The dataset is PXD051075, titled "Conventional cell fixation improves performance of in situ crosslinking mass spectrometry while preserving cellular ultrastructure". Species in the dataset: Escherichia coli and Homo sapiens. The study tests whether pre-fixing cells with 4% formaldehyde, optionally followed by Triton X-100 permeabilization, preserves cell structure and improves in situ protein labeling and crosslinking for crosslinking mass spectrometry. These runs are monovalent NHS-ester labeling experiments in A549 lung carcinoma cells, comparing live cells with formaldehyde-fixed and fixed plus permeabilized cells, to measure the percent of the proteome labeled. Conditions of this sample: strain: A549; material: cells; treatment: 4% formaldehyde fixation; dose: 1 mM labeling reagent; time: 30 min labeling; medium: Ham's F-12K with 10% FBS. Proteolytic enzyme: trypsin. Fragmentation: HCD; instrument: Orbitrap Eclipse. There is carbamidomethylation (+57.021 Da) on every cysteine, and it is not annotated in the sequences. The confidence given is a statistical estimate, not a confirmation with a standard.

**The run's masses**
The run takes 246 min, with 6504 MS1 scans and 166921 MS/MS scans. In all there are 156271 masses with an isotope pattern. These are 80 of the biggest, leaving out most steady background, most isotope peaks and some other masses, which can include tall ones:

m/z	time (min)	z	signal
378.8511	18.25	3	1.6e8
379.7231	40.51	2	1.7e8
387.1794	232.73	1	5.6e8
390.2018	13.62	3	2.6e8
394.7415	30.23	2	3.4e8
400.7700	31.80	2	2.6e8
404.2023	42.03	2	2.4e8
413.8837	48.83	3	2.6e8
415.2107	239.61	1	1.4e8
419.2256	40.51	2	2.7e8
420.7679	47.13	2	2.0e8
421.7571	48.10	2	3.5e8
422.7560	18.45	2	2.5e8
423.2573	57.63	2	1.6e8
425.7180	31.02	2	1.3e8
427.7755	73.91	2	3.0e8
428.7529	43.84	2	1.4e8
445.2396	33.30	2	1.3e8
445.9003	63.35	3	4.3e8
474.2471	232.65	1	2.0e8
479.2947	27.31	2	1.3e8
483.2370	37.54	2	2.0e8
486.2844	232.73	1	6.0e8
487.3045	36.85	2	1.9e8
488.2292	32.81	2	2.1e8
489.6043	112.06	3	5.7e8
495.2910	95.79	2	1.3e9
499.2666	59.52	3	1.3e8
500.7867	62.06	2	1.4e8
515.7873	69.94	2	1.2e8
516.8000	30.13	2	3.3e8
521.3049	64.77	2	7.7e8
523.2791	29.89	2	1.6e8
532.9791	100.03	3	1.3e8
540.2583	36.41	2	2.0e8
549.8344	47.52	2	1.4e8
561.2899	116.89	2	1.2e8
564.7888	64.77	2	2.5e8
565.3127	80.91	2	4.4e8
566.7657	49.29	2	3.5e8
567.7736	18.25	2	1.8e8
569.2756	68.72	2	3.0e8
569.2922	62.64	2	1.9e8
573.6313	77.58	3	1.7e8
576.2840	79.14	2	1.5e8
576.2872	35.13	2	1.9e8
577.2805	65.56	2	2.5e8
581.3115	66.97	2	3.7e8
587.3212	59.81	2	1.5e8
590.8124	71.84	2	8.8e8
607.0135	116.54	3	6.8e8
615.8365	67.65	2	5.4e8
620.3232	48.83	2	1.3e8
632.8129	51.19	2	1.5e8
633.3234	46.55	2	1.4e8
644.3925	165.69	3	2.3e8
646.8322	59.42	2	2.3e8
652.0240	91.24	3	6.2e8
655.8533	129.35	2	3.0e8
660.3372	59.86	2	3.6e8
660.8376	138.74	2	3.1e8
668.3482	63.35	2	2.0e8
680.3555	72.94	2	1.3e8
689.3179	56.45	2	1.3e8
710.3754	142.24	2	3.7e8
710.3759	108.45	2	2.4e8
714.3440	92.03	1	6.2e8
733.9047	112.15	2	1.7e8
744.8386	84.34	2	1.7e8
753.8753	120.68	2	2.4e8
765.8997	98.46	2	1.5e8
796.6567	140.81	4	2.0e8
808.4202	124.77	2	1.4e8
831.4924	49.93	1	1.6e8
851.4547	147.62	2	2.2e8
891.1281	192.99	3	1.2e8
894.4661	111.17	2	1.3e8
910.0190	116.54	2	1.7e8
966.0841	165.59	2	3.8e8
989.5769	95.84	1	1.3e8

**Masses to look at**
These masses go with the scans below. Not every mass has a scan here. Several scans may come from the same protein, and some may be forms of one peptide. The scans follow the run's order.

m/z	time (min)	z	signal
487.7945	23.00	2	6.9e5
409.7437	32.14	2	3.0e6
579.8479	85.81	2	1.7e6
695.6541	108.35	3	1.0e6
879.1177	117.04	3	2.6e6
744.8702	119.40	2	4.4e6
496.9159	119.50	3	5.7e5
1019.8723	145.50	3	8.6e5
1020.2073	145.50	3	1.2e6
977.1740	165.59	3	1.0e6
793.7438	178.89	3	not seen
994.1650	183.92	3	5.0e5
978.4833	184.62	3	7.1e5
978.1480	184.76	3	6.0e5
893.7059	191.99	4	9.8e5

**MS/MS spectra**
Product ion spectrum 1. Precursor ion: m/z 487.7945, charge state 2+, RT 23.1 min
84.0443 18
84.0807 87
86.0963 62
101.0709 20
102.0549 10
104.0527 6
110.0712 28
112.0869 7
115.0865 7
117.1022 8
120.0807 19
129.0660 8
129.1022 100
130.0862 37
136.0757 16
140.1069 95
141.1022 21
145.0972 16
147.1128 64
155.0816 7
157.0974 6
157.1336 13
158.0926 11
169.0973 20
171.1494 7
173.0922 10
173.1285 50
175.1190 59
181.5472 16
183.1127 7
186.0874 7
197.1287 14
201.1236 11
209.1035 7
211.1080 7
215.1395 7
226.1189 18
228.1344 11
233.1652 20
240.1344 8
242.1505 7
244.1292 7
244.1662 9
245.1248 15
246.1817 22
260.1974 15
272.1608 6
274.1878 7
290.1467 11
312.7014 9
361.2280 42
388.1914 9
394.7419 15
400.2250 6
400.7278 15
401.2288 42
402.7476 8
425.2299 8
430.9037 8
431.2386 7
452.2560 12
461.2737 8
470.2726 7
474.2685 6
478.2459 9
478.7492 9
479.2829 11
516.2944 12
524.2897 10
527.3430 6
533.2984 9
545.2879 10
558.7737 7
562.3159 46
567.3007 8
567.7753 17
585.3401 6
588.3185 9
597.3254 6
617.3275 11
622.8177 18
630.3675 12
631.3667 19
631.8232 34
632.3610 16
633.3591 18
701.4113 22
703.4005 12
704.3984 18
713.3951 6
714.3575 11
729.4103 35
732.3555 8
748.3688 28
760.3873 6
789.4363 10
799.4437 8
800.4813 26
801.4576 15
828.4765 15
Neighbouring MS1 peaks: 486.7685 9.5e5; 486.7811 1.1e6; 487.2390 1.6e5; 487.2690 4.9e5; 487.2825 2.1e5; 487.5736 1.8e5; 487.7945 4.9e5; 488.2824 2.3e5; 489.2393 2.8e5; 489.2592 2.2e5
Ions assigned:
| m/z | ion |
|---|---|
| 147.1128 | y1 +K |
| 246.1817 | y2 +V |
| 244.1662 | y4++ +GK(prop) |
| 545.2879 | b5 |
| 729.4103 | b6 +K(prop) |
| 828.4765 | b7 +V |
| 129.1022 | y1-H2O |
| 130.0862 | y1-NH3 |
| 801.4576 | y7-NH3 |
| 701.4113 | a6 |
| 800.4813 | a7 |
| 479.2829 | precursor-NH3++ |
| 84.0807 | K-NH3 immonium |
| 86.0963 | L/I immonium |
| 104.0527 | M immonium |
| 112.0869 | R-NH3 immonium |
Call: RLMSGK(prop)VK
Match confidence: 0.75

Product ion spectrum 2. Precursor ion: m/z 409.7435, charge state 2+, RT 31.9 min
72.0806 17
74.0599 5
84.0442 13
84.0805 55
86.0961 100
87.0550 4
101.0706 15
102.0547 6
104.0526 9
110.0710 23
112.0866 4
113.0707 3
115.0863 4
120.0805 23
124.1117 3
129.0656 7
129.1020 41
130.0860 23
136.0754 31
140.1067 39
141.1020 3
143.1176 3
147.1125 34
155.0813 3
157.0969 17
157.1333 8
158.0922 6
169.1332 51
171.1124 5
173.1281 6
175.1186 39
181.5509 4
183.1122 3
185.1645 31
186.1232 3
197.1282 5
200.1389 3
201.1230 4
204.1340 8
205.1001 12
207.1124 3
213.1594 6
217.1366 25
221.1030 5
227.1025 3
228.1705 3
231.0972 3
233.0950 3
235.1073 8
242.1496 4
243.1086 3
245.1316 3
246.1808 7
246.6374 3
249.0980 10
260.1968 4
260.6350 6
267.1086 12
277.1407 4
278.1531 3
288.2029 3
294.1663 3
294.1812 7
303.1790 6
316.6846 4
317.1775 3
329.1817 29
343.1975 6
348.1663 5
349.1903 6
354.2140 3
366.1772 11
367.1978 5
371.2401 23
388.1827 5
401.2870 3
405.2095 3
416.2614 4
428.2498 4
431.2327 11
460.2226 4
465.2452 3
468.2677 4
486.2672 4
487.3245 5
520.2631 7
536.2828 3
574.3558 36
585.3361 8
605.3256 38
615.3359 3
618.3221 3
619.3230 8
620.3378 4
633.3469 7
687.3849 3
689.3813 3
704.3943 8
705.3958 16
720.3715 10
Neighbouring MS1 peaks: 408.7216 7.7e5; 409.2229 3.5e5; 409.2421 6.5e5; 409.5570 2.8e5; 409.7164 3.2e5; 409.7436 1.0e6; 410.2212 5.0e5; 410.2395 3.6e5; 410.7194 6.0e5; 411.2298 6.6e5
Ions assigned:
| m/z | ion |
|---|---|
| 147.1125 | y1 +K |
| 246.1808 | y2 +V |
| 487.3245 | y4 +GK(prop) |
| 574.3558 | y5 +S |
| 705.3958 | y6 +M |
| 245.1316 | b2 +LM |
| 129.1020 | y1-H2O |
| 130.0860 | y1-NH3 |
| 228.1705 | y2-H2O |
| 687.3849 | y6-H2O |
| 278.1531 | b5-H2O++ |
| 217.1366 | a2 |
| 329.1817 | int SGK(prop) |
| 428.2498 | int SGK(prop)V |
| 460.2226 | int MSGK(prop) |
| 72.0806 | V immonium |
| 84.0805 | K-NH3 immonium |
| 86.0961 | L/I immonium |
| 104.0526 | M immonium |
Call: LMSGK(prop)VK
Match confidence: 0.75

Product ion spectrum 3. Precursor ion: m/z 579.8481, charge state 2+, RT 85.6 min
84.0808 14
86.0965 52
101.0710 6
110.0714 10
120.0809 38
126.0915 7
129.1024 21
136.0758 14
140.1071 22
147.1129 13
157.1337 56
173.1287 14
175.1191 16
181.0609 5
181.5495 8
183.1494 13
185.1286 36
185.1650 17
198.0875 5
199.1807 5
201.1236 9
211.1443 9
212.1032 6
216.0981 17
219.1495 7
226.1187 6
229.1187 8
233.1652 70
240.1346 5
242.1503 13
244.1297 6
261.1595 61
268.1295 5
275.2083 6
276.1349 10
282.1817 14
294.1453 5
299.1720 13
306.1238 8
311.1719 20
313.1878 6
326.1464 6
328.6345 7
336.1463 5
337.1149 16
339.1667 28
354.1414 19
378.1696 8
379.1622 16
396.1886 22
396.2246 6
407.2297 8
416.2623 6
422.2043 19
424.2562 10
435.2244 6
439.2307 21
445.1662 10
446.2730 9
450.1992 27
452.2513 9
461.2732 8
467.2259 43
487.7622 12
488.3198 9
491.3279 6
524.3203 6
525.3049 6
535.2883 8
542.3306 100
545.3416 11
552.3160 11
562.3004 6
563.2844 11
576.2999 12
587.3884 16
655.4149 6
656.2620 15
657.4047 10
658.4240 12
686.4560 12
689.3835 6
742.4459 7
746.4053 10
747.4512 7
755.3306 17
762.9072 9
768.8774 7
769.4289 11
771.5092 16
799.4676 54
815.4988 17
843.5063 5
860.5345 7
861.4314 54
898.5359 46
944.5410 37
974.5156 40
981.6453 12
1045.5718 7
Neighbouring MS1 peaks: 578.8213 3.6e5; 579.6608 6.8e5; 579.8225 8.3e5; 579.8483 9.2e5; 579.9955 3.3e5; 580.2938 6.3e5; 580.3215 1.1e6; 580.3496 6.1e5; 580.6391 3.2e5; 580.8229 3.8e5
Ions assigned:
| m/z | ion |
|---|---|
| 147.1129 | y1 +K |
| 542.3306 | y4 +PK(prop)N |
| 655.4149 | y5 +I |
| 742.4459 | y6 +S |
| 799.4676 | y7 +G |
| 261.1595 | b2 +LF |
| 898.5359 | b8 |
| 129.1024 | y1-H2O |
| 244.1297 | y2-NH3 |
| 524.3203 | y4-H2O |
| 525.3049 | y4-NH3 |
| 233.1652 | a2 |
| 396.2246 | int PK(prop)N |
| 84.0808 | K-NH3 immonium |
| 86.0965 | L/I immonium |
| 120.0809 | F immonium |
Call: LFVGSIPK(prop)NK
Match confidence: 0.85

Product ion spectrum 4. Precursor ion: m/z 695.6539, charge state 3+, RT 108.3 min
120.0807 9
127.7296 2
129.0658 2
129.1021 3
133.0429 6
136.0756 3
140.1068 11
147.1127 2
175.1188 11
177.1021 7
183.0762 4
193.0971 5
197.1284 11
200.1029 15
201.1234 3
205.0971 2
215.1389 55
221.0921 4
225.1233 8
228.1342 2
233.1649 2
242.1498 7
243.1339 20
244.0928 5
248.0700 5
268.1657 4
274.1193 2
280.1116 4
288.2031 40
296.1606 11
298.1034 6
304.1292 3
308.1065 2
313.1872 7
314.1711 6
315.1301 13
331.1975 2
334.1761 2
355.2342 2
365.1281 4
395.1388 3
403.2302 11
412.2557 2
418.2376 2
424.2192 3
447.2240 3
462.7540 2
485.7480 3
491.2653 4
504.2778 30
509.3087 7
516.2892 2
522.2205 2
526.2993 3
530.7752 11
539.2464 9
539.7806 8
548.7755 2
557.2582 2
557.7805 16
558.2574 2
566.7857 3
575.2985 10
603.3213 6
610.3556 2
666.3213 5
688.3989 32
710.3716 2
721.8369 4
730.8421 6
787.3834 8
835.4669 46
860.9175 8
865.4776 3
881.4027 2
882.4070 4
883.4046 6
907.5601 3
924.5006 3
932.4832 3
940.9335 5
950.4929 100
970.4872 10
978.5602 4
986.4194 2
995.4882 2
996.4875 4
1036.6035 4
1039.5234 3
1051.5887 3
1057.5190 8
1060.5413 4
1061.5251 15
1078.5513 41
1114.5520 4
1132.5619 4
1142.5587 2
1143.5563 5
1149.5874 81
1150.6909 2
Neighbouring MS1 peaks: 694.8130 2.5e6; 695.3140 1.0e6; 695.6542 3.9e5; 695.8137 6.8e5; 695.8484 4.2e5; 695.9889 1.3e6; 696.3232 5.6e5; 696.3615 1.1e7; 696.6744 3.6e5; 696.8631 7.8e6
Ions assigned:
| m/z | ion |
|---|---|
| 175.1188 | y1 +R |
| 516.2892 | y5 |
| 603.3213 | y6 +S |
| 924.5006 | y8 +HK(prop) |
| 462.7540 | y8++ |
| 1039.5234 | y9 +D |
| 666.3213 | y11++ +YE |
| 730.8421 | y12++ +E |
| 787.3834 | y13++ +L |
| 860.9175 | y14++ +F |
| 940.9335 | y15++ +C |
| 205.0971 | b2 +GF |
| 365.1281 | b3 +C |
| 721.8369 | y12-H2O++ |
| 177.1021 | a2 |
| 120.0807 | F immonium |
| 133.0429 | C(cam) immonium |
| 136.0756 | Y immonium |
Call: GFCFLEYEDHK(prop)SAAQAR
Match confidence: 0.35

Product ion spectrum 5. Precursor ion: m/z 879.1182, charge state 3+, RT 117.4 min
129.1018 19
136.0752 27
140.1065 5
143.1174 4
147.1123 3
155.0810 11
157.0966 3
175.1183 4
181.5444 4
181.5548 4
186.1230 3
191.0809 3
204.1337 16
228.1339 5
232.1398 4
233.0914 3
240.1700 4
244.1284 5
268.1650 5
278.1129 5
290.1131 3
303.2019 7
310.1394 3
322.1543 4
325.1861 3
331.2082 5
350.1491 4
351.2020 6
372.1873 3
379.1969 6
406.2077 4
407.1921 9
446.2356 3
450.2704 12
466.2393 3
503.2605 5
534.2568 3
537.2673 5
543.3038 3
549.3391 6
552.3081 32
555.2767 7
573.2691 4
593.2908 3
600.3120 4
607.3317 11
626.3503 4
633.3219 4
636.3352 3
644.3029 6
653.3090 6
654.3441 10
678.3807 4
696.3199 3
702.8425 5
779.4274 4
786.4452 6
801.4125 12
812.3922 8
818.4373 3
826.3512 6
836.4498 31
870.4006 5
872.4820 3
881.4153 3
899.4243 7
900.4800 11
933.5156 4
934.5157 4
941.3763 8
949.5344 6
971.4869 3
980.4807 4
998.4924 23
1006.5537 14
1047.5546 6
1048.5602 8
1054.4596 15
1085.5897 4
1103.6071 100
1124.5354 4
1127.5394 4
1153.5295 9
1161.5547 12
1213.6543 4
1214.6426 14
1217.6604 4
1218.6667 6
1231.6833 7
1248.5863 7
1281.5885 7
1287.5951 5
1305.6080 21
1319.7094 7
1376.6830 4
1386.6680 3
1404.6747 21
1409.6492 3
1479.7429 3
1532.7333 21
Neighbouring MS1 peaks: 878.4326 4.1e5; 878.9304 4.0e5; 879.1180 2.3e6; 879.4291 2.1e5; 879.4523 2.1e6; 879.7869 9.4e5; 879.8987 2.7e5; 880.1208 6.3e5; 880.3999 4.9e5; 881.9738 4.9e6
Ions assigned:
| m/z | ion |
|---|---|
| 147.1123 | y1 +K |
| 204.1337 | y2 +G |
| 303.2019 | y3 +V |
| 450.2704 | y4 +F |
| 549.3391 | y5 +V |
| 678.3807 | y6 +E |
| 779.4274 | y7 +T |
| 836.4498 | y8 +G |
| 949.5344 | y9 +I |
| 1006.5537 | y10 +G |
| 1103.6071 | y11 +P |
| 552.3081 | y11++ |
| 406.2077 | b4 |
| 503.2605 | b5 +P |
| 600.3120 | b6 +P |
| 812.3922 | b8 +PD |
| 899.4243 | b9 +S |
| 998.4924 | b10 +V |
| 1161.5547 | b11 +Y |
| 1248.5863 | b12 +S |
| 1305.6080 | b13 +G |
| 653.3090 | b13++ |
| 1404.6747 | b14 +V |
| 702.8425 | b14++ |
| 1532.7333 | b15 +Q |
| 129.1018 | y1-H2O |
| 186.1230 | y2-H2O |
| 818.4373 | y8-H2O |
| 1085.5897 | y11-H2O |
| 543.3038 | y11-H2O++ |
| 1213.6543 | y12-H2O |
| 1214.6426 | y12-NH3 |
| 607.3317 | y12-H2O++ |
| 881.4153 | b9-H2O |
| 980.4807 | b10-H2O |
| 1287.5951 | b13-H2O |
| 644.3029 | b13-H2O++ |
| 1386.6680 | b14-H2O |
| 1376.6830 | a14 |
| 155.0810 | int GP |
| 157.0966 | int GV |
| 228.1339 | int VQ |
| 244.1284 | int SGV |
| 268.1650 | int PGI |
| 278.1129 | int YGG |
| 310.1394 | int PPD |
| 325.1861 | int VQP |
| 372.1873 | int SGVQ |
| 407.1921 | int PPPD |
| 555.2767 | int PGIGTE |
| 593.2908 | int PPPDSV |
| 136.0752 | Y immonium |
Call: KYGGPPPDSVYSGVQPGIGTEVFVGK
Match confidence: 0.99
Likely co-fragmented peptide: YWQQVIDMNDYQR, 2+, precursor 879.90. Ions: y1 175.1183, b2 350.1491, y3 466.2393, y6 826.3512, y7 941.3763, y8 1054.4596, y9 1153.5295, y10 1281.5885, y11 1409.6492

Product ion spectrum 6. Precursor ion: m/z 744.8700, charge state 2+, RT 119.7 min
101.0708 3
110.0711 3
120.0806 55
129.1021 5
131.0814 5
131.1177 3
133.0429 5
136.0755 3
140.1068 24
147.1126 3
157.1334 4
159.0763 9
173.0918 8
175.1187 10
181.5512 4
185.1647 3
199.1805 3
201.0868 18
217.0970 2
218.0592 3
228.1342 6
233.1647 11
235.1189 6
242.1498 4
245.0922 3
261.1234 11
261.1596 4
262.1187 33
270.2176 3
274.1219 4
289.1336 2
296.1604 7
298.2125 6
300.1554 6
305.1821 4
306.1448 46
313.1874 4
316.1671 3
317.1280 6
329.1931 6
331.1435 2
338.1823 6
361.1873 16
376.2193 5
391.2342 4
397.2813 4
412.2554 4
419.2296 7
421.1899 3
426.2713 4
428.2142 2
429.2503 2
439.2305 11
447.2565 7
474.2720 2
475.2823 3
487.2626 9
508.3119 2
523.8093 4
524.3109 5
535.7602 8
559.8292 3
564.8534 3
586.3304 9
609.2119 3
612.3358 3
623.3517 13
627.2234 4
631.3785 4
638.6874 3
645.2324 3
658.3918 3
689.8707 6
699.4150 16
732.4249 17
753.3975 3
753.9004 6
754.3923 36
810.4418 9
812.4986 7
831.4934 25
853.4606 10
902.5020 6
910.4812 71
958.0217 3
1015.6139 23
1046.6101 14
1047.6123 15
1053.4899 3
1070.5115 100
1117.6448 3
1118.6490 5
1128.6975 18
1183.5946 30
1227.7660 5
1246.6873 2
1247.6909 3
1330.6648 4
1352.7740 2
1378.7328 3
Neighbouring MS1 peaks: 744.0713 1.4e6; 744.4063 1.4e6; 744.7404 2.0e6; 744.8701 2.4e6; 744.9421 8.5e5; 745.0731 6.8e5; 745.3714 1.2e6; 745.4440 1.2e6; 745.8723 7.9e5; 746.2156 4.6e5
Ions assigned:
| m/z | ion |
|---|---|
| 175.1187 | y1 +R |
| 338.1823 | y2 +Y |
| 439.2305 | y3 +T |
| 623.3517 | y4 +K(prop) |
| 754.3923 | y5 +M |
| 853.4606 | y6 +V |
| 910.4812 | y7 +G |
| 1070.5115 | y8 +C |
| 535.7602 | y8++ |
| 1183.5946 | y9 +L |
| 1330.6648 | y10 +F |
| 159.0763 | b2 +SA |
| 306.1448 | b3 +F |
| 419.2296 | b4 +L |
| 1053.4899 | y8-NH3 |
| 131.0814 | a2 |
| 391.2342 | a4 |
| 218.0592 | int CG |
| 233.1647 | int FL-CO |
| 261.1596 | int FL |
| 274.1219 | int LC |
| 316.1671 | int MK(prop) |
| 317.1280 | int CGV |
| 331.1435 | int LCG |
| 421.1899 | int FLC |
| 120.0806 | F immonium |
| 133.0429 | C(cam) immonium |
| 136.0755 | Y immonium |
Call: SAFLCGVMK(prop)TYR
Match confidence: 0.90

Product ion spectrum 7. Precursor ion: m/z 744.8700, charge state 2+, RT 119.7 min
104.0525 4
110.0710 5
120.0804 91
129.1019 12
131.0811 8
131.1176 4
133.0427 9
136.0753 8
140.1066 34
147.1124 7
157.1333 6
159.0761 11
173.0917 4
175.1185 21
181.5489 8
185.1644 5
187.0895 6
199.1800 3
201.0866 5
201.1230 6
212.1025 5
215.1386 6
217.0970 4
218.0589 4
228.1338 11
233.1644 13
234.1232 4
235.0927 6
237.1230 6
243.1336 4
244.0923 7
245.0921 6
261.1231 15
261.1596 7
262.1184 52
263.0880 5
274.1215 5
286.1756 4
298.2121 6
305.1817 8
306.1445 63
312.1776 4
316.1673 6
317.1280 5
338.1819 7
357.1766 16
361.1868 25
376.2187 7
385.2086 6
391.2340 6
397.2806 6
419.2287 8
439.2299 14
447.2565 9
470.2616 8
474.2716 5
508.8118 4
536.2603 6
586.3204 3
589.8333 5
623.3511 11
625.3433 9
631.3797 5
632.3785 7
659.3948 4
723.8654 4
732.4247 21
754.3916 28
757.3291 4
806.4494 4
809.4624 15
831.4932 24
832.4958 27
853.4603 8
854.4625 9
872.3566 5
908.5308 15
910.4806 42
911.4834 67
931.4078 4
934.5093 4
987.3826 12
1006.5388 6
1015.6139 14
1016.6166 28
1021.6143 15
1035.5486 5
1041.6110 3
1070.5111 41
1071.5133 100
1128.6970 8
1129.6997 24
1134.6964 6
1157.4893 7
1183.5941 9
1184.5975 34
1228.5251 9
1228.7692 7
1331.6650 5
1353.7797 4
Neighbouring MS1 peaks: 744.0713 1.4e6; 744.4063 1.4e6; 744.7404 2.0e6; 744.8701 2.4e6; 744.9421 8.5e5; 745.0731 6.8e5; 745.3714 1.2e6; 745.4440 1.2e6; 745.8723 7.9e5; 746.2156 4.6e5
Same precursor as scan 6 and at about the same time. Recurring here: that scan's y2, y3, y4, y5, y6, y7, y8 and y9.
Ions assigned:
| m/z | ion |
|---|---|
| 175.1185 | y1 +R |
| 338.1819 | y2 +Y |
| 439.2299 | y3 +T |
| 623.3511 | y4 +K(prop) |
| 754.3916 | y5 +M |
| 853.4603 | y6 +V |
| 910.4806 | y7 +G |
| 1070.5111 | y8 +C |
| 1183.5941 | y9 +L |
| 159.0761 | b2 +SA |
| 306.1445 | b3 +F |
| 419.2287 | b4 +L |
| 131.0811 | a2 |
| 391.2340 | a4 |
| 317.1280 | int CGV |
| 104.0525 | M immonium |
| 120.0804 | F immonium |
| 133.0427 | C(cam) immonium |
| 136.0753 | Y immonium |
Call: SAFLCGVMK(prop)TYR
Match confidence: 0.90

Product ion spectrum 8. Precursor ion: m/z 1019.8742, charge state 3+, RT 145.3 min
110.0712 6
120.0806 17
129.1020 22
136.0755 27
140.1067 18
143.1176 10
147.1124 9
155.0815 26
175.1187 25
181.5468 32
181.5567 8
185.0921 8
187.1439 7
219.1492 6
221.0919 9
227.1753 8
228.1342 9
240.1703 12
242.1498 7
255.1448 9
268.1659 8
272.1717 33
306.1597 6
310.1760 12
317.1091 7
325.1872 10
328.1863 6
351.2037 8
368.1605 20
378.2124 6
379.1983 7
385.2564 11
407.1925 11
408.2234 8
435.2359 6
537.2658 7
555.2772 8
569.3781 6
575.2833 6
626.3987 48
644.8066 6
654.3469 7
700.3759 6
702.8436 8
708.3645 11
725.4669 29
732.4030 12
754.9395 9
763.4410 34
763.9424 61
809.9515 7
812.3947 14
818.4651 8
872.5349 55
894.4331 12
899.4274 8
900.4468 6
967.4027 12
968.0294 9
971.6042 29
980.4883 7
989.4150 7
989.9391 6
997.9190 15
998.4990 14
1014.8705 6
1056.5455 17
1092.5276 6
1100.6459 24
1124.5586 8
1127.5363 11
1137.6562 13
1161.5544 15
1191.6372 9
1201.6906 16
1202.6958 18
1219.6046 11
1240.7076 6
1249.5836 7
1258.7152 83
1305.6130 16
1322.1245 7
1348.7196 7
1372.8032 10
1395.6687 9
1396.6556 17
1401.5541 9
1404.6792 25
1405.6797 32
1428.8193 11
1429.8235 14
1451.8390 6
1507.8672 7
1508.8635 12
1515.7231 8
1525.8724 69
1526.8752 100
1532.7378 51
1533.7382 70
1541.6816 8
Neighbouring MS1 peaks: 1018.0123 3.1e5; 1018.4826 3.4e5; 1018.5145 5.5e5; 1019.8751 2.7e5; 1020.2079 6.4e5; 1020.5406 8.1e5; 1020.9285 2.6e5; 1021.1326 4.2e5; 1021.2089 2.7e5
Compared with scan 5, the neutral mass is about 422.27 Da heavier. Shared peaks include scan 5's b8, b9, b10, b11, b13, b14, b14++ and b15. Shifted by that mass: that scan's y1 to 569.3781 (y4 here), y2 to 626.3987 (y5 here), y3 to 725.4669 (y6 here), y4 to 872.5349 (y7 here), y5 to 971.6042 (y8 here).
Ions assigned:
| m/z | ion |
|---|---|
| 175.1187 | y1 +R |
| 272.1717 | y2 +P |
| 385.2564 | y3 +I |
| 569.3781 | y4 +K(prop) |
| 626.3987 | y5 +G |
| 725.4669 | y6 +V |
| 872.5349 | y7 +F |
| 971.6042 | y8 +V |
| 1100.6459 | y9 +E |
| 1201.6906 | y10 +T |
| 1258.7152 | y11 +G |
| 1428.8193 | y13 +GI |
| 1525.8724 | y14 +P |
| 763.4410 | y14++ |
| 812.3947 | b8 |
| 899.4274 | b9 +S |
| 998.4990 | b10 +V |
| 1161.5544 | b11 +Y |
| 1305.6130 | b13 +SG |
| 1404.6792 | b14 +V |
| 702.8436 | b14++ |
| 1532.7378 | b15 +Q |
| 900.4468 | b18++ +PGI |
| 255.1448 | y2-NH3 |
| 1240.7076 | y11-H2O |
| 1507.8672 | y14-H2O |
| 818.4651 | y15-H2O++ |
| 980.4883 | b10-H2O |
| 1515.7231 | b15-NH3 |
| 155.0815 | int GP |
| 221.0919 | int YG |
| 228.1342 | int VQ |
| 242.1498 | int GK(prop) |
| 268.1659 | int PGI |
| 325.1872 | int VQP |
| 407.1925 | int PPPD |
| 555.2772 | int PGIGTE |
| 120.0806 | F immonium |
| 136.0755 | Y immonium |
| 763.9424 | y14++ 13C |
| 1202.6958 | y10 13C |
| 1405.6797 | b14 13C |
| 1429.8235 | y13 13C |
| 1508.8635 | y14-H2O 13C |
| 1526.8752 | y14 13C |
| 1533.7382 | b15 13C |
Call: KYGGPPPDSVYSGVQPGIGTEVFVGK(prop)IPR
Match confidence: 0.90

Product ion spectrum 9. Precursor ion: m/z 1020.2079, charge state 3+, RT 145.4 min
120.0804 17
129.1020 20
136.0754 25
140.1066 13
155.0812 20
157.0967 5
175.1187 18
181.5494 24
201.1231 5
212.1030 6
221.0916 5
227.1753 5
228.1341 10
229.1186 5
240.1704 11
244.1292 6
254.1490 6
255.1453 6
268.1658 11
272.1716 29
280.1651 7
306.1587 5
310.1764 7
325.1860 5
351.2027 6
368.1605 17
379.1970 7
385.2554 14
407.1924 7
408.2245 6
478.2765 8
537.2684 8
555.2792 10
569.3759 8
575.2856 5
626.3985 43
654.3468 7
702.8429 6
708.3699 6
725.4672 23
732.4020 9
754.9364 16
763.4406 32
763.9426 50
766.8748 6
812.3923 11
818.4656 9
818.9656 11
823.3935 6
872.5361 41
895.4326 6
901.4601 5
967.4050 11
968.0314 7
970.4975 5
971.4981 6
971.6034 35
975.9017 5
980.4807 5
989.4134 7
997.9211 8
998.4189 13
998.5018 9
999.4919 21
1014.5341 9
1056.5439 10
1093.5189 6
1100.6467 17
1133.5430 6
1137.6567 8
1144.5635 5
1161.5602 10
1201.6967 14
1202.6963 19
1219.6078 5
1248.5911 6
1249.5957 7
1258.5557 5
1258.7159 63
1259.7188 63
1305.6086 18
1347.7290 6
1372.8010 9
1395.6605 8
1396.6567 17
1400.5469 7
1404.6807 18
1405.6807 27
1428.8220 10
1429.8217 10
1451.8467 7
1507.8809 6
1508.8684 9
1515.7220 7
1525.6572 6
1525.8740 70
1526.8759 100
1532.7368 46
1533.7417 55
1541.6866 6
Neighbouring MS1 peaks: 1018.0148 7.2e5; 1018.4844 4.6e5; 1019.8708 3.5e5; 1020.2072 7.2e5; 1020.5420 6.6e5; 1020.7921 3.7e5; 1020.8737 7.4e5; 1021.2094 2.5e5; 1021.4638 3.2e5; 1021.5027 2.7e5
Ions assigned:
| m/z | ion |
|---|---|
| 175.1187 | y1 +R |
| 272.1716 | y2 +P |
| 385.2554 | y3 +I |
| 569.3759 | y4 +K(prop) |
| 626.3985 | y5 +G |
| 725.4672 | y6 +V |
| 872.5361 | y7 +F |
| 971.6034 | y8 +V |
| 1100.6467 | y9 +E |
| 1201.6967 | y10 +T |
| 1258.7159 | y11 +G |
| 1428.8220 | y13 +GI |
| 1525.8740 | y14 +P |
| 763.4406 | y14++ |
| 812.3923 | b8 |
| 998.5018 | b10 +SV |
| 1161.5602 | b11 +Y |
| 1248.5911 | b12 +S |
| 1305.6086 | b13 +G |
| 1404.6807 | b14 +V |
| 702.8429 | b14++ |
| 1532.7368 | b15 +Q |
| 766.8748 | b15++ |
| 255.1453 | y2-NH3 |
| 818.4656 | y15-H2O++ |
| 980.4807 | b10-H2O |
| 1515.7220 | b15-NH3 |
| 970.4975 | a10 |
| 129.1020 | int GV-CO |
| 155.0812 | int GP |
| 157.0967 | int GV |
| 201.1231 | int EV-CO |
| 212.1030 | int GGP |
| 221.0916 | int YG |
| 228.1341 | int VQ |
| 229.1186 | int EV |
| 244.1292 | int SGV |
| 268.1658 | int PGI |
| 325.1860 | int VQP |
| 407.1924 | int PPPD |
| 555.2792 | int PGIGTE |
| 120.0804 | F immonium |
| 136.0754 | Y immonium |
| 763.9426 | y14++ 13C |
| 818.9656 | y15-H2O++ 13C |
| 971.4981 | a10 13C |
| 1202.6963 | y10 13C |
| 1249.5957 | b12 13C |
| 1259.7188 | y11 13C |
| 1405.6807 | b14 13C |
| 1429.8217 | y13 13C |
| 1526.8759 | y14 13C |
| 1533.7417 | b15 13C |
Call: KYGGPPPDSVYSGVQPGIGTEVFVGK(prop)IPR picked at isotope +1
Match confidence: 0.90

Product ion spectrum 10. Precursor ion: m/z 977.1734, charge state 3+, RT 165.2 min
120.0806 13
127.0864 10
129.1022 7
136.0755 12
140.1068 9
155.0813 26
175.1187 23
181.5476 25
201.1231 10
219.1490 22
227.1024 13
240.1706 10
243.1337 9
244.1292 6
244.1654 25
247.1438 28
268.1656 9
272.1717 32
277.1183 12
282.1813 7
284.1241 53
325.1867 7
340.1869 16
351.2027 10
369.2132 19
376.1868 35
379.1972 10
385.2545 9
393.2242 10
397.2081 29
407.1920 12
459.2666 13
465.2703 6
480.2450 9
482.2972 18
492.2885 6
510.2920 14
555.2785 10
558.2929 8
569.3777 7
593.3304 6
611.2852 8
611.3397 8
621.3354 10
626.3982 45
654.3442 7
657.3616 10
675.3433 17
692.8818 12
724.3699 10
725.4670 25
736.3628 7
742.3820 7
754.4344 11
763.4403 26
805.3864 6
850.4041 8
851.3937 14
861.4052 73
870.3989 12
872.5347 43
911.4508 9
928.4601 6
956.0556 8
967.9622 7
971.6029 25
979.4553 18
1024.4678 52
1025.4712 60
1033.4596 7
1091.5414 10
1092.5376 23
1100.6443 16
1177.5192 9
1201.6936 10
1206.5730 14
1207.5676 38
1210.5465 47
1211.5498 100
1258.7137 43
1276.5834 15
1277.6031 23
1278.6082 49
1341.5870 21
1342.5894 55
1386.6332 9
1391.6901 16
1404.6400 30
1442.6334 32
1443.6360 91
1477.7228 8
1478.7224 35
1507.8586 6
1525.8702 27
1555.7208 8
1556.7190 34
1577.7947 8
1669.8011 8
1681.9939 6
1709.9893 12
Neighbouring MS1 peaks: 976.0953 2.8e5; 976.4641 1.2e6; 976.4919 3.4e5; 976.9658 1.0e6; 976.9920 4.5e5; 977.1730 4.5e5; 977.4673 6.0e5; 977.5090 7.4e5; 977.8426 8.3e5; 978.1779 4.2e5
Compared with scan 8, the neutral mass is about 128.10 Da lighter. Shared peaks include scan 8's y6, y7, y8, y9, y10, y11, y14 and y14++. Shifted by that mass: scan 8's b10 to 870.3989 (b9 here), b11 to 1033.4596 (b10 here), b13 to 1177.5192 (b12 here), b14 to 1276.5834 (b13 here), b15 to 1404.6400 (b14 here).
Ions assigned:
| m/z | ion |
|---|---|
| 175.1187 | y1 +R |
| 272.1717 | y2 +P |
| 385.2545 | y3 +I |
| 569.3777 | y4 +K(prop) |
| 626.3982 | y5 +G |
| 725.4670 | y6 +V |
| 872.5347 | y7 +F |
| 971.6029 | y8 +V |
| 1100.6443 | y9 +E |
| 1201.6936 | y10 +T |
| 1258.7137 | y11 +G |
| 1525.8702 | y14 +PGI |
| 763.4403 | y14++ |
| 870.3989 | b9 |
| 1033.4596 | b10 +Y |
| 1177.5192 | b12 +SG |
| 1276.5834 | b13 +V |
| 1404.6400 | b14 +Q |
| 1507.8586 | y14-H2O |
| 754.4344 | y14-H2O++ |
| 1386.6332 | b14-H2O |
| 244.1292 | int SGV |
| 268.1656 | int PGI |
| 325.1867 | int VQP |
| 376.1868 | int EVF |
| 407.1920 | int PPPD |
| 555.2785 | int PGIGTE |
| 120.0806 | F immonium |
| 136.0755 | Y immonium |
Call: YGGPPPDSVYSGVQPGIGTEVFVGK(prop)IPR
Match confidence: 0.90

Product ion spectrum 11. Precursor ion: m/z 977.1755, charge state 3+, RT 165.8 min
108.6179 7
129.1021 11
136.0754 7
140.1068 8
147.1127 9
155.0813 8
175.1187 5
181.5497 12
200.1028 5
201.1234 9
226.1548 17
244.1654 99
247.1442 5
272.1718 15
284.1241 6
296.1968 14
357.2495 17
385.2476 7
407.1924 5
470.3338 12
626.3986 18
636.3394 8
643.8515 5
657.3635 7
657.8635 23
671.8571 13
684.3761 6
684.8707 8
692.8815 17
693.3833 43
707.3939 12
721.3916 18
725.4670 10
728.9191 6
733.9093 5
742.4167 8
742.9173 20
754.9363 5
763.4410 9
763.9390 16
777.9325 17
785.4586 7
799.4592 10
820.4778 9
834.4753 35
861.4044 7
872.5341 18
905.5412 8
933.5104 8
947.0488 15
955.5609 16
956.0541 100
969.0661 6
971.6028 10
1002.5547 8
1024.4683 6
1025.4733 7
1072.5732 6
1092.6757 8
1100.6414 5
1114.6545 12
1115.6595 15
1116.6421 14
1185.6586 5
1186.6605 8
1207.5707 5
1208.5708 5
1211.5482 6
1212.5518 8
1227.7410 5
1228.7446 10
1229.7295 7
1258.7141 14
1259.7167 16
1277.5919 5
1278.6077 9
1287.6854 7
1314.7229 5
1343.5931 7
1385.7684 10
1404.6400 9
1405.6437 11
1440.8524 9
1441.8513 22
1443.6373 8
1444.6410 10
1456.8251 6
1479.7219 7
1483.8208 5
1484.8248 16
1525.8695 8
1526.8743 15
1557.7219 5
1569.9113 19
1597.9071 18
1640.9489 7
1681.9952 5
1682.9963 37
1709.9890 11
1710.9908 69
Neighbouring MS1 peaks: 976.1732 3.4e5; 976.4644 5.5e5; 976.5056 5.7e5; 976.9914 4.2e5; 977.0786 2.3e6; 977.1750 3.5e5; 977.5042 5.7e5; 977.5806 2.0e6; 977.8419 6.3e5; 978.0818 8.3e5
Ions assigned:
| m/z | ion |
|---|---|
| 175.1187 | y1 +R |
| 272.1718 | y2 +P |
| 626.3986 | y5 +GK(prop)I |
| 725.4670 | y6 +V |
| 872.5341 | y7 +F |
| 971.6028 | y8 +V |
| 1100.6414 | y9 +E |
| 1258.7141 | y11 +GT |
| 1525.8695 | y14 +PGI |
| 763.4410 | y14++ |
| 1404.6400 | b14 |
| 136.0754 | Y immonium |
| 763.9390 | y14++ 13C |
| 1259.7167 | y11 13C |
| 1405.6437 | b14 13C |
| 1526.8743 | y14 13C |
Call: YGGPPPDSVYSGVQPGIGTEVFVGK(prop)IPR
Match confidence: 0.35

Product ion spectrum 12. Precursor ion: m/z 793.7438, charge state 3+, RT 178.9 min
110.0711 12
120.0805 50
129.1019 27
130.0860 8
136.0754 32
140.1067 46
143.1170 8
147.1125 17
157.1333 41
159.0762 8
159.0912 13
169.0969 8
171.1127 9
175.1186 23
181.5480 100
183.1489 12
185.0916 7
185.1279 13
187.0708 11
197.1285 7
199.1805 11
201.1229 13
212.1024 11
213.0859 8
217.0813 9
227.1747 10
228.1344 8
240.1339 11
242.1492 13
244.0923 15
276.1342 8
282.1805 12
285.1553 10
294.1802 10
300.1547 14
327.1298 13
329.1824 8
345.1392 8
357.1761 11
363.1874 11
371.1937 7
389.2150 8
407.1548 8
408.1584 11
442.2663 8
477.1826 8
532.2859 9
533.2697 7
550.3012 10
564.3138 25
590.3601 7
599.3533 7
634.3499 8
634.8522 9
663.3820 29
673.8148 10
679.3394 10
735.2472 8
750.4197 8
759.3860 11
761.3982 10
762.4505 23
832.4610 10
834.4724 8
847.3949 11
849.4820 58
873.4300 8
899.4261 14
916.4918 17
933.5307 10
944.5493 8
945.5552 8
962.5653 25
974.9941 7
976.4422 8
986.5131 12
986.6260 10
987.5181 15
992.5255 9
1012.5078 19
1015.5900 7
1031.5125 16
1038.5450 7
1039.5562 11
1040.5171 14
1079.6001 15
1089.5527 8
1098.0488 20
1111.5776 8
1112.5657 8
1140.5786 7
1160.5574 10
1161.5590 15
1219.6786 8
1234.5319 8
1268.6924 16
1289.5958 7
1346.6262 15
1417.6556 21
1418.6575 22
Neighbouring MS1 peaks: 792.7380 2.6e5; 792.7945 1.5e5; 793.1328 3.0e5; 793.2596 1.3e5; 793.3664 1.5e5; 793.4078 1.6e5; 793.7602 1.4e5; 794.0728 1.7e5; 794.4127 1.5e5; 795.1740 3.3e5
Ions assigned:
| m/z | ion |
|---|---|
| 147.1125 | y1 +K |
| 294.1802 | y2 +F |
| 550.3012 | y4 +QQ |
| 663.3820 | y5 +L |
| 762.4505 | y6 +V |
| 849.4820 | y7 +S |
| 962.5653 | y8 +L |
| 1219.6786 | y11 +EGA |
| 1098.0488 | y19++ |
| 185.1279 | b2 +AI |
| 300.1547 | b3 +D |
| 371.1937 | b4 +A |
| 916.4918 | b8 |
| 1031.5125 | b9 +N(deam) |
| 1160.5574 | b10 +E |
| 1289.5958 | b11 +E |
| 1346.6262 | b12 +G |
| 673.8148 | b12++ |
| 1417.6556 | b13 +A |
| 129.1019 | y1-H2O |
| 130.0860 | y1-NH3 |
| 532.2859 | y4-H2O |
| 533.2697 | y4-NH3 |
| 832.4610 | y7-NH3 |
| 944.5493 | y8-H2O |
| 1015.5900 | y9-H2O |
| 157.1333 | a2 |
| 242.1492 | int GAL |
| 329.1824 | int GALS |
| 120.0805 | F immonium |
| 945.5552 | y8-H2O 13C |
| 1418.6575 | b13 13C |
Call: AIDALREFN(deam)EEGALSVLQQFK
Match confidence: 0.99

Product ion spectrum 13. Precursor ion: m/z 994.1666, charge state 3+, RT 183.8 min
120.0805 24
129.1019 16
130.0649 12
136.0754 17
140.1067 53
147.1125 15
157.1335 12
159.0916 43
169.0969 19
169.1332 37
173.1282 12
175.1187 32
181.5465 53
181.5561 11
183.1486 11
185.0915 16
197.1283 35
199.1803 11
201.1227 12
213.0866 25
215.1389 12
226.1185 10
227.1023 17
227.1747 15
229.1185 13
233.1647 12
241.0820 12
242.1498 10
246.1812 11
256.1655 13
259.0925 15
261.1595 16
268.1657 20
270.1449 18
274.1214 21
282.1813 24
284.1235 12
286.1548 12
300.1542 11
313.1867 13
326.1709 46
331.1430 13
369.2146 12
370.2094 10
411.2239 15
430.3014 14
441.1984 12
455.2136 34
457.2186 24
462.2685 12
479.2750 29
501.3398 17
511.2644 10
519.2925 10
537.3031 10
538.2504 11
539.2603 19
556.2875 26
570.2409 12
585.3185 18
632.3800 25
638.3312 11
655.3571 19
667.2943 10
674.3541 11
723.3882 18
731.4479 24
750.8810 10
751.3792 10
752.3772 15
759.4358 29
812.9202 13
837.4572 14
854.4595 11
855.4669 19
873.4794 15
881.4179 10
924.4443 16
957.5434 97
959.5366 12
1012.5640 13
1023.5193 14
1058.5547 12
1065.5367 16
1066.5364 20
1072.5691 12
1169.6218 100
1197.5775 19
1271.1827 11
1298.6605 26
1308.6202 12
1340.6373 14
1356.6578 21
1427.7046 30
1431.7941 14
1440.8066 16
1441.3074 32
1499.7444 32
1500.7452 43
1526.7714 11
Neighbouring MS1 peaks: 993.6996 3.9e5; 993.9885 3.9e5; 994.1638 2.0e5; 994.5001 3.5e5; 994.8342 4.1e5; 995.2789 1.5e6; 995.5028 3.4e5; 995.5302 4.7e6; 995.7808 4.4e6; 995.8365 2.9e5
Ions assigned:
| m/z | ion |
|---|---|
| 147.1125 | y1 +K |
| 246.1812 | y2 +V |
| 430.3014 | y3 +K(prop) |
| 501.3398 | y4 +A |
| 632.3800 | y5 +M |
| 731.4479 | y6 +V |
| 957.5434 | y8 +PE |
| 479.2750 | y8++ |
| 1072.5691 | y9 +D |
| 1169.6218 | y10 +P |
| 585.3185 | y10++ |
| 1298.6605 | y11 +E |
| 1427.7046 | y12 +E |
| 1526.7714 | y13 +V |
| 286.1548 | b2 +VW |
| 457.2186 | b4 +GN |
| 556.2875 | b5 +V |
| 655.3571 | b6 +V |
| 855.4669 | b8 +TV |
| 1356.6578 | b12 |
| 129.1019 | y1-H2O |
| 539.2603 | b5-NH3 |
| 638.3312 | b6-NH3 |
| 837.4572 | b8-H2O |
| 284.1235 | int ADP |
| 313.1867 | int NVV |
| 326.1709 | int PVE |
| 370.2094 | int GNVV |
| 441.1984 | int DPVE |
| 455.2136 | int PVEE |
| 538.2504 | int PDPEV |
| 667.2943 | int PVEEPD |
| 159.0916 | W immonium |
Call: VWGNVVTVEWADPVEEPDPEVMAK(prop)VK picked at isotope +1
Match confidence: 0.90

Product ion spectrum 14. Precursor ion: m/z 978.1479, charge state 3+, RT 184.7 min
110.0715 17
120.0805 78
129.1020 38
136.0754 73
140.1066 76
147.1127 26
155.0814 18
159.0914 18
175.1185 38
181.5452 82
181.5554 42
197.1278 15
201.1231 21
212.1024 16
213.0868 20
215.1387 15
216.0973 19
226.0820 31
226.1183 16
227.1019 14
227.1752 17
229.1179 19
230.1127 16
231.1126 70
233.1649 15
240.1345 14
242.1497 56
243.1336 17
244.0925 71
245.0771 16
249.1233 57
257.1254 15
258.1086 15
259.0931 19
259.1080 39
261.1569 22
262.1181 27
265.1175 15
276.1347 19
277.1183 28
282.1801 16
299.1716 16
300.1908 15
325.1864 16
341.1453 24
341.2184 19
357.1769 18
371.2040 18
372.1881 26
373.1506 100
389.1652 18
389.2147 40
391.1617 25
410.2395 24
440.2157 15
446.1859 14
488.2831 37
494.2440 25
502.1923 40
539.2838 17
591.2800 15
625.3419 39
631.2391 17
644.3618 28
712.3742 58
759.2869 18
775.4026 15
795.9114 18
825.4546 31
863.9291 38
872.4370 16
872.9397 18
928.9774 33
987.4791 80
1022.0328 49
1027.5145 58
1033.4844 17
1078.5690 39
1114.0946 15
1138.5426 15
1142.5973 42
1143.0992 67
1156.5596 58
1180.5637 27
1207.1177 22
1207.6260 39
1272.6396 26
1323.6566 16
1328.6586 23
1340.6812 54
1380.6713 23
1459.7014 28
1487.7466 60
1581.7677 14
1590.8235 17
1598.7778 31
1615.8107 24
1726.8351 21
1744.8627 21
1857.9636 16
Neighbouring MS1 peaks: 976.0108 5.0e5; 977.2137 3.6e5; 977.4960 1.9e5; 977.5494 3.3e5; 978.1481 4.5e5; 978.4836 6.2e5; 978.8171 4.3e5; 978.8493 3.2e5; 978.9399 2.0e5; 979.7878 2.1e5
Ions assigned:
| m/z | ion |
|---|---|
| 147.1127 | y1 +K |
| 261.1569 | y2 +N |
| 389.2147 | y3 +Q |
| 488.2831 | y4 +V |
| 625.3419 | y5 +H |
| 712.3742 | y6 +S |
| 825.4546 | y7 +L |
| 1027.5145 | y9 +SD |
| 1156.5596 | y10 +E |
| 1340.6812 | y11 +K(prop) |
| 1487.7466 | y12 +F |
| 1615.8107 | y13 +Q |
| 872.4370 | y14++ +Q |
| 928.9774 | y15++ +L |
| 1022.0328 | y17++ +SV |
| 1078.5690 | y18++ +L |
| 1114.0946 | y19++ +A |
| 1142.5973 | y20++ +G |
| 1207.1177 | y21++ +E |
| 1328.6586 | y23++ +NE |
| 277.1183 | b2 +EF |
| 391.1617 | b3 +N |
| 129.1020 | y1-H2O |
| 371.2040 | y3-H2O |
| 372.1881 | y3-NH3 |
| 1138.5426 | y10-H2O |
| 1323.6566 | y11-NH3 |
| 1598.7778 | y13-NH3 |
| 1726.8351 | y14-NH3 |
| 863.9291 | y14-NH3++ |
| 259.1080 | b2-H2O |
| 373.1506 | b3-H2O |
| 502.1923 | b4-H2O |
| 631.2391 | b5-H2O |
| 759.2869 | b7-H2O |
| 249.1233 | a2 |
| 201.1231 | int LS |
| 216.0973 | int NE-CO |
| 226.0820 | int NE-H2O |
| 229.1179 | int DL |
| 242.1497 | int LQ |
| 244.0925 | int NE |
| 257.1254 | int QQ |
| 258.1086 | int EGA |
| 259.0931 | int EE |
| 262.1181 | int FN |
| 276.1347 | int QF |
| 282.1801 | int LSV-H2O |
| 300.1908 | int LSV |
| 341.2184 | int VLQ |
| 110.0715 | H immonium |
| 120.0805 | F immonium |
| 872.9397 | y14++ 13C |
| 1143.0992 | y20++ 13C |
| 1207.6260 | y21++ 13C |
Call: EFNEEGALSVLQQFK(prop)ESDLSHVQNK
Match confidence: 0.90

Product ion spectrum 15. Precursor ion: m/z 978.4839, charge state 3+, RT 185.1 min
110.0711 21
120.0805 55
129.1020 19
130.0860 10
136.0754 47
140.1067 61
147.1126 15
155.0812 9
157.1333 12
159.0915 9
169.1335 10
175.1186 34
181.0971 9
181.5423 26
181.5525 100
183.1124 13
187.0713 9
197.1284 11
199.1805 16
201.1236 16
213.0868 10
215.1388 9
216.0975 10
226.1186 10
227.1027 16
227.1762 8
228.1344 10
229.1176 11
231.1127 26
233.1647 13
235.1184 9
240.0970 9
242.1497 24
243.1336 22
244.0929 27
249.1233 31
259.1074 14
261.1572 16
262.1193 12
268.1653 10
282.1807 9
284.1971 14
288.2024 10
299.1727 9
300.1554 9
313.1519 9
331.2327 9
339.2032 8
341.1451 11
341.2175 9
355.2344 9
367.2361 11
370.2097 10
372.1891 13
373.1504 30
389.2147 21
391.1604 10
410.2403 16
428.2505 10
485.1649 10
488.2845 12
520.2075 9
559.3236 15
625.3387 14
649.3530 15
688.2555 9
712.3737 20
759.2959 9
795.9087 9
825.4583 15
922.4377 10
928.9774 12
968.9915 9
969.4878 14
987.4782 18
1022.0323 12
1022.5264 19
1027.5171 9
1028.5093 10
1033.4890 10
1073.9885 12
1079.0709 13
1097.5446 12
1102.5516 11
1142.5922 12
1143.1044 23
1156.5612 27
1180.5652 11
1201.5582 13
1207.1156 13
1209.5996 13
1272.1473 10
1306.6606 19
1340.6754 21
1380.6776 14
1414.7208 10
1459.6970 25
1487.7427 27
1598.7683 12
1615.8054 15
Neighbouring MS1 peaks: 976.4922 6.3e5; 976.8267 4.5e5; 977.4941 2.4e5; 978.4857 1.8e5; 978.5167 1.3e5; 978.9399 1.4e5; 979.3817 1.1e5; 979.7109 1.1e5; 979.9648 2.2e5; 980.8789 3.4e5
Ions assigned:
| m/z | ion |
|---|---|
| 147.1126 | y1 +K |
| 261.1572 | y2 +N |
| 389.2147 | y3 +Q |
| 488.2845 | y4 +V |
| 625.3387 | y5 +H |
| 712.3737 | y6 +S |
| 825.4583 | y7 +L |
| 1027.5171 | y9 +SD |
| 1156.5612 | y10 +E |
| 1340.6754 | y11 +K(prop) |
| 1487.7427 | y12 +F |
| 1615.8054 | y13 +Q |
| 928.9774 | y15++ +LQ |
| 1022.0323 | y17++ +SV |
| 1142.5922 | y20++ +GAL |
| 1207.1156 | y21++ +E |
| 391.1604 | b3 +EFN |
| 520.2075 | b4 +E |
| 129.1020 | y1-H2O |
| 130.0860 | y1-NH3 |
| 372.1891 | y3-NH3 |
| 1598.7683 | y13-NH3 |
| 259.1074 | b2-H2O |
| 373.1504 | b3-H2O |
| 688.2555 | b6-H2O |
| 759.2959 | b7-H2O |
| 249.1233 | a2 |
| 242.1497 | int GAL |
| 341.2175 | int VLQ |
| 370.2097 | int LQQ |
| 428.2505 | int SVLQ |
| 110.0711 | H immonium |
| 120.0805 | F immonium |
| 1022.5264 | y17++ 13C |
Call: EFNEEGALSVLQQFK(prop)ESDLSHVQNK picked at isotope +1
Match confidence: 0.90

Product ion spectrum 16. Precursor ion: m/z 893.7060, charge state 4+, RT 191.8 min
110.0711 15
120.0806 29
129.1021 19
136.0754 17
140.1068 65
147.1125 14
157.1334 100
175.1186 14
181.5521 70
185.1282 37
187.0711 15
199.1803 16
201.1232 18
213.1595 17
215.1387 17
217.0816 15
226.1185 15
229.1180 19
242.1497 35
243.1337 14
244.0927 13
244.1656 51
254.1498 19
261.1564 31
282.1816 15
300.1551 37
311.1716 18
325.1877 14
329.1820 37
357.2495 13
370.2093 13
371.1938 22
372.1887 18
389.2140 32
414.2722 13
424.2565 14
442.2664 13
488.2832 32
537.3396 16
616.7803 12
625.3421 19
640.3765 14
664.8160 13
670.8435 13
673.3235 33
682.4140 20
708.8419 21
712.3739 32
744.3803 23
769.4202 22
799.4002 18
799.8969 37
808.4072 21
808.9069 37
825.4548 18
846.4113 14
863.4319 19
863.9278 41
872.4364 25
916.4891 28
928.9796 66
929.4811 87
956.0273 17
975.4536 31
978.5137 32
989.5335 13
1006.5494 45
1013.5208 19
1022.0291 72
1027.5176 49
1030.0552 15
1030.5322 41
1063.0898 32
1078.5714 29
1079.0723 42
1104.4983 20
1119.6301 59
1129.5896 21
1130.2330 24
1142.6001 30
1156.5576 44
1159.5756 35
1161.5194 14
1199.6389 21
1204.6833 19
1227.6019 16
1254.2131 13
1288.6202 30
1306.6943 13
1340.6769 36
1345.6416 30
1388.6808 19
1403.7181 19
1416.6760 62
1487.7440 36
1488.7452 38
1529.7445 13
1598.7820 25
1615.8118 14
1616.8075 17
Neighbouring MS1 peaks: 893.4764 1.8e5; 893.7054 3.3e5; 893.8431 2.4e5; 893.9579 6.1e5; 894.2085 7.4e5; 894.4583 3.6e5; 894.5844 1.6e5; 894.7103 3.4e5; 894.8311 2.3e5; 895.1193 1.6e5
Against scan 14, the neutral mass is about 639.37 Da heavier. Recurring here: scan 14's y11, y12, y13, y14++, y15++, y17++, y18++ and y20++. Moved by the same mass: scan 14's b2 to 916.4891 (b8 here), b3 to 1030.5322 (b9 here).
Ions assigned:
| m/z | ion |
|---|---|
| 147.1125 | y1 +K |
| 261.1564 | y2 +N |
| 389.2140 | y3 +Q |
| 488.2832 | y4 +V |
| 625.3421 | y5 +H |
| 712.3739 | y6 +S |
| 825.4548 | y7 +L |
| 1027.5176 | y9 +SD |
| 1156.5576 | y10 +E |
| 1340.6769 | y11 +K(prop) |
| 670.8435 | y11++ |
| 1487.7440 | y12 +F |
| 744.3803 | y12++ |
| 1615.8118 | y13 +Q |
| 808.4072 | y13++ |
| 872.4364 | y14++ +Q |
| 928.9796 | y15++ +L |
| 978.5137 | y16++ +V |
| 1022.0291 | y17++ +S |
| 1078.5714 | y18++ +L |
| 1142.6001 | y20++ +GA |
| 185.1282 | b2 +AI |
| 300.1551 | b3 +D |
| 371.1938 | b4 +A |
| 640.3765 | b6 +LR |
| 769.4202 | b7 +E |
| 916.4891 | b8 +F |
| 1030.5322 | b9 +N |
| 1159.5756 | b10 +E |
| 1288.6202 | b11 +E |
| 1345.6416 | b12 +G |
| 673.3235 | b12++ |
| 1416.6760 | b13 +A |
| 708.8419 | b13++ |
| 808.9069 | b15++ +LS |
| 129.1021 | y1-H2O |
| 372.1887 | y3-NH3 |
| 799.4002 | y13-H2O++ |
| 863.4319 | y14-H2O++ |
| 863.9278 | y14-NH3++ |
| 664.8160 | b12-NH3++ |
| 1598.7820 | b15-H2O |
| 799.8969 | b15-H2O++ |
| 157.1334 | a2 |
| 1388.6808 | a13 |
| 187.0711 | int DA |
| 201.1232 | int LS |
| 213.1595 | int VL |
| 217.0816 | int ES |
| 229.1180 | int ID |
| 242.1497 | int LQ |
| 244.0927 | int NE |
| 329.1820 | int GALS |
| 370.2093 | int LQQ |
| 110.0711 | H immonium |
| 120.0806 | F immonium |
| 929.4811 | y15++ 13C |
| 1079.0723 | y18++ 13C |
| 1488.7452 | y12 13C |
| 1616.8075 | y13 13C |
Call: AIDALREFNEEGALSVLQQFK(prop)ESDLSHVQNK
Match confidence: 0.90

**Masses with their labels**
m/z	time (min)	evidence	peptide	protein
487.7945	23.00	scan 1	RLMSGK(prop)VK (uncertain)	HNRNPR (or a close relative), if the peptide is right
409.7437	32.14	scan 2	LMSGK(prop)VK (uncertain)	HNRNPR (or a close relative), if the peptide is right
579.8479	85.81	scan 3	LFVGSIPK(prop)NK	HNRNPR
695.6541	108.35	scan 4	GFCFLEYEDHK(prop)SAAQAR (only a guess)	HNRNPR, if the peptide is right
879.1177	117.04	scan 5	KYGGPPPDSVYSGVQPGIGTEVFVGK	HNRNPR
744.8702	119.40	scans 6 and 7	SAFLCGVMK(prop)TYR	HNRNPR (or a close relative)
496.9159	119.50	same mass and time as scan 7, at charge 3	SAFLCGVMK(prop)TYR	HNRNPR (or a close relative)
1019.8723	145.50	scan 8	KYGGPPPDSVYSGVQPGIGTEVFVGK(prop)IPR	HNRNPR
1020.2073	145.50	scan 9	KYGGPPPDSVYSGVQPGIGTEVFVGK(prop)IPR picked at isotope +1	HNRNPR
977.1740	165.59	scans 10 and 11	YGGPPPDSVYSGVQPGIGTEVFVGK(prop)IPR	HNRNPR
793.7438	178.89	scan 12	AIDALREFN(deam)EEGALSVLQQFK	HNRNPR
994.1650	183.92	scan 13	VWGNVVTVEWADPVEEPDPEVMAK(prop)VK picked at isotope +1	HNRNPR
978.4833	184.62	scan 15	EFNEEGALSVLQQFK(prop)ESDLSHVQNK picked at isotope +1	HNRNPR
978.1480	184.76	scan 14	EFNEEGALSVLQQFK(prop)ESDLSHVQNK	HNRNPR
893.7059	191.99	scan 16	AIDALREFNEEGALSVLQQFK(prop)ESDLSHVQNK	HNRNPR

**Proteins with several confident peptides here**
- Scans 3, 5, 6, 7, 8, 9, 10, 12, 13, 14, 15 and 16: 9 peptides of Heterogeneous nuclear ribonucleoprotein R (HNRNPR, O43390). These scans cover residues 64-106, 146-174, 248-257 and 316-341 of its 633 residues. 1 of the peptides could also come from a close relative. Scans 1, 2, 4 and 11 may belong here too.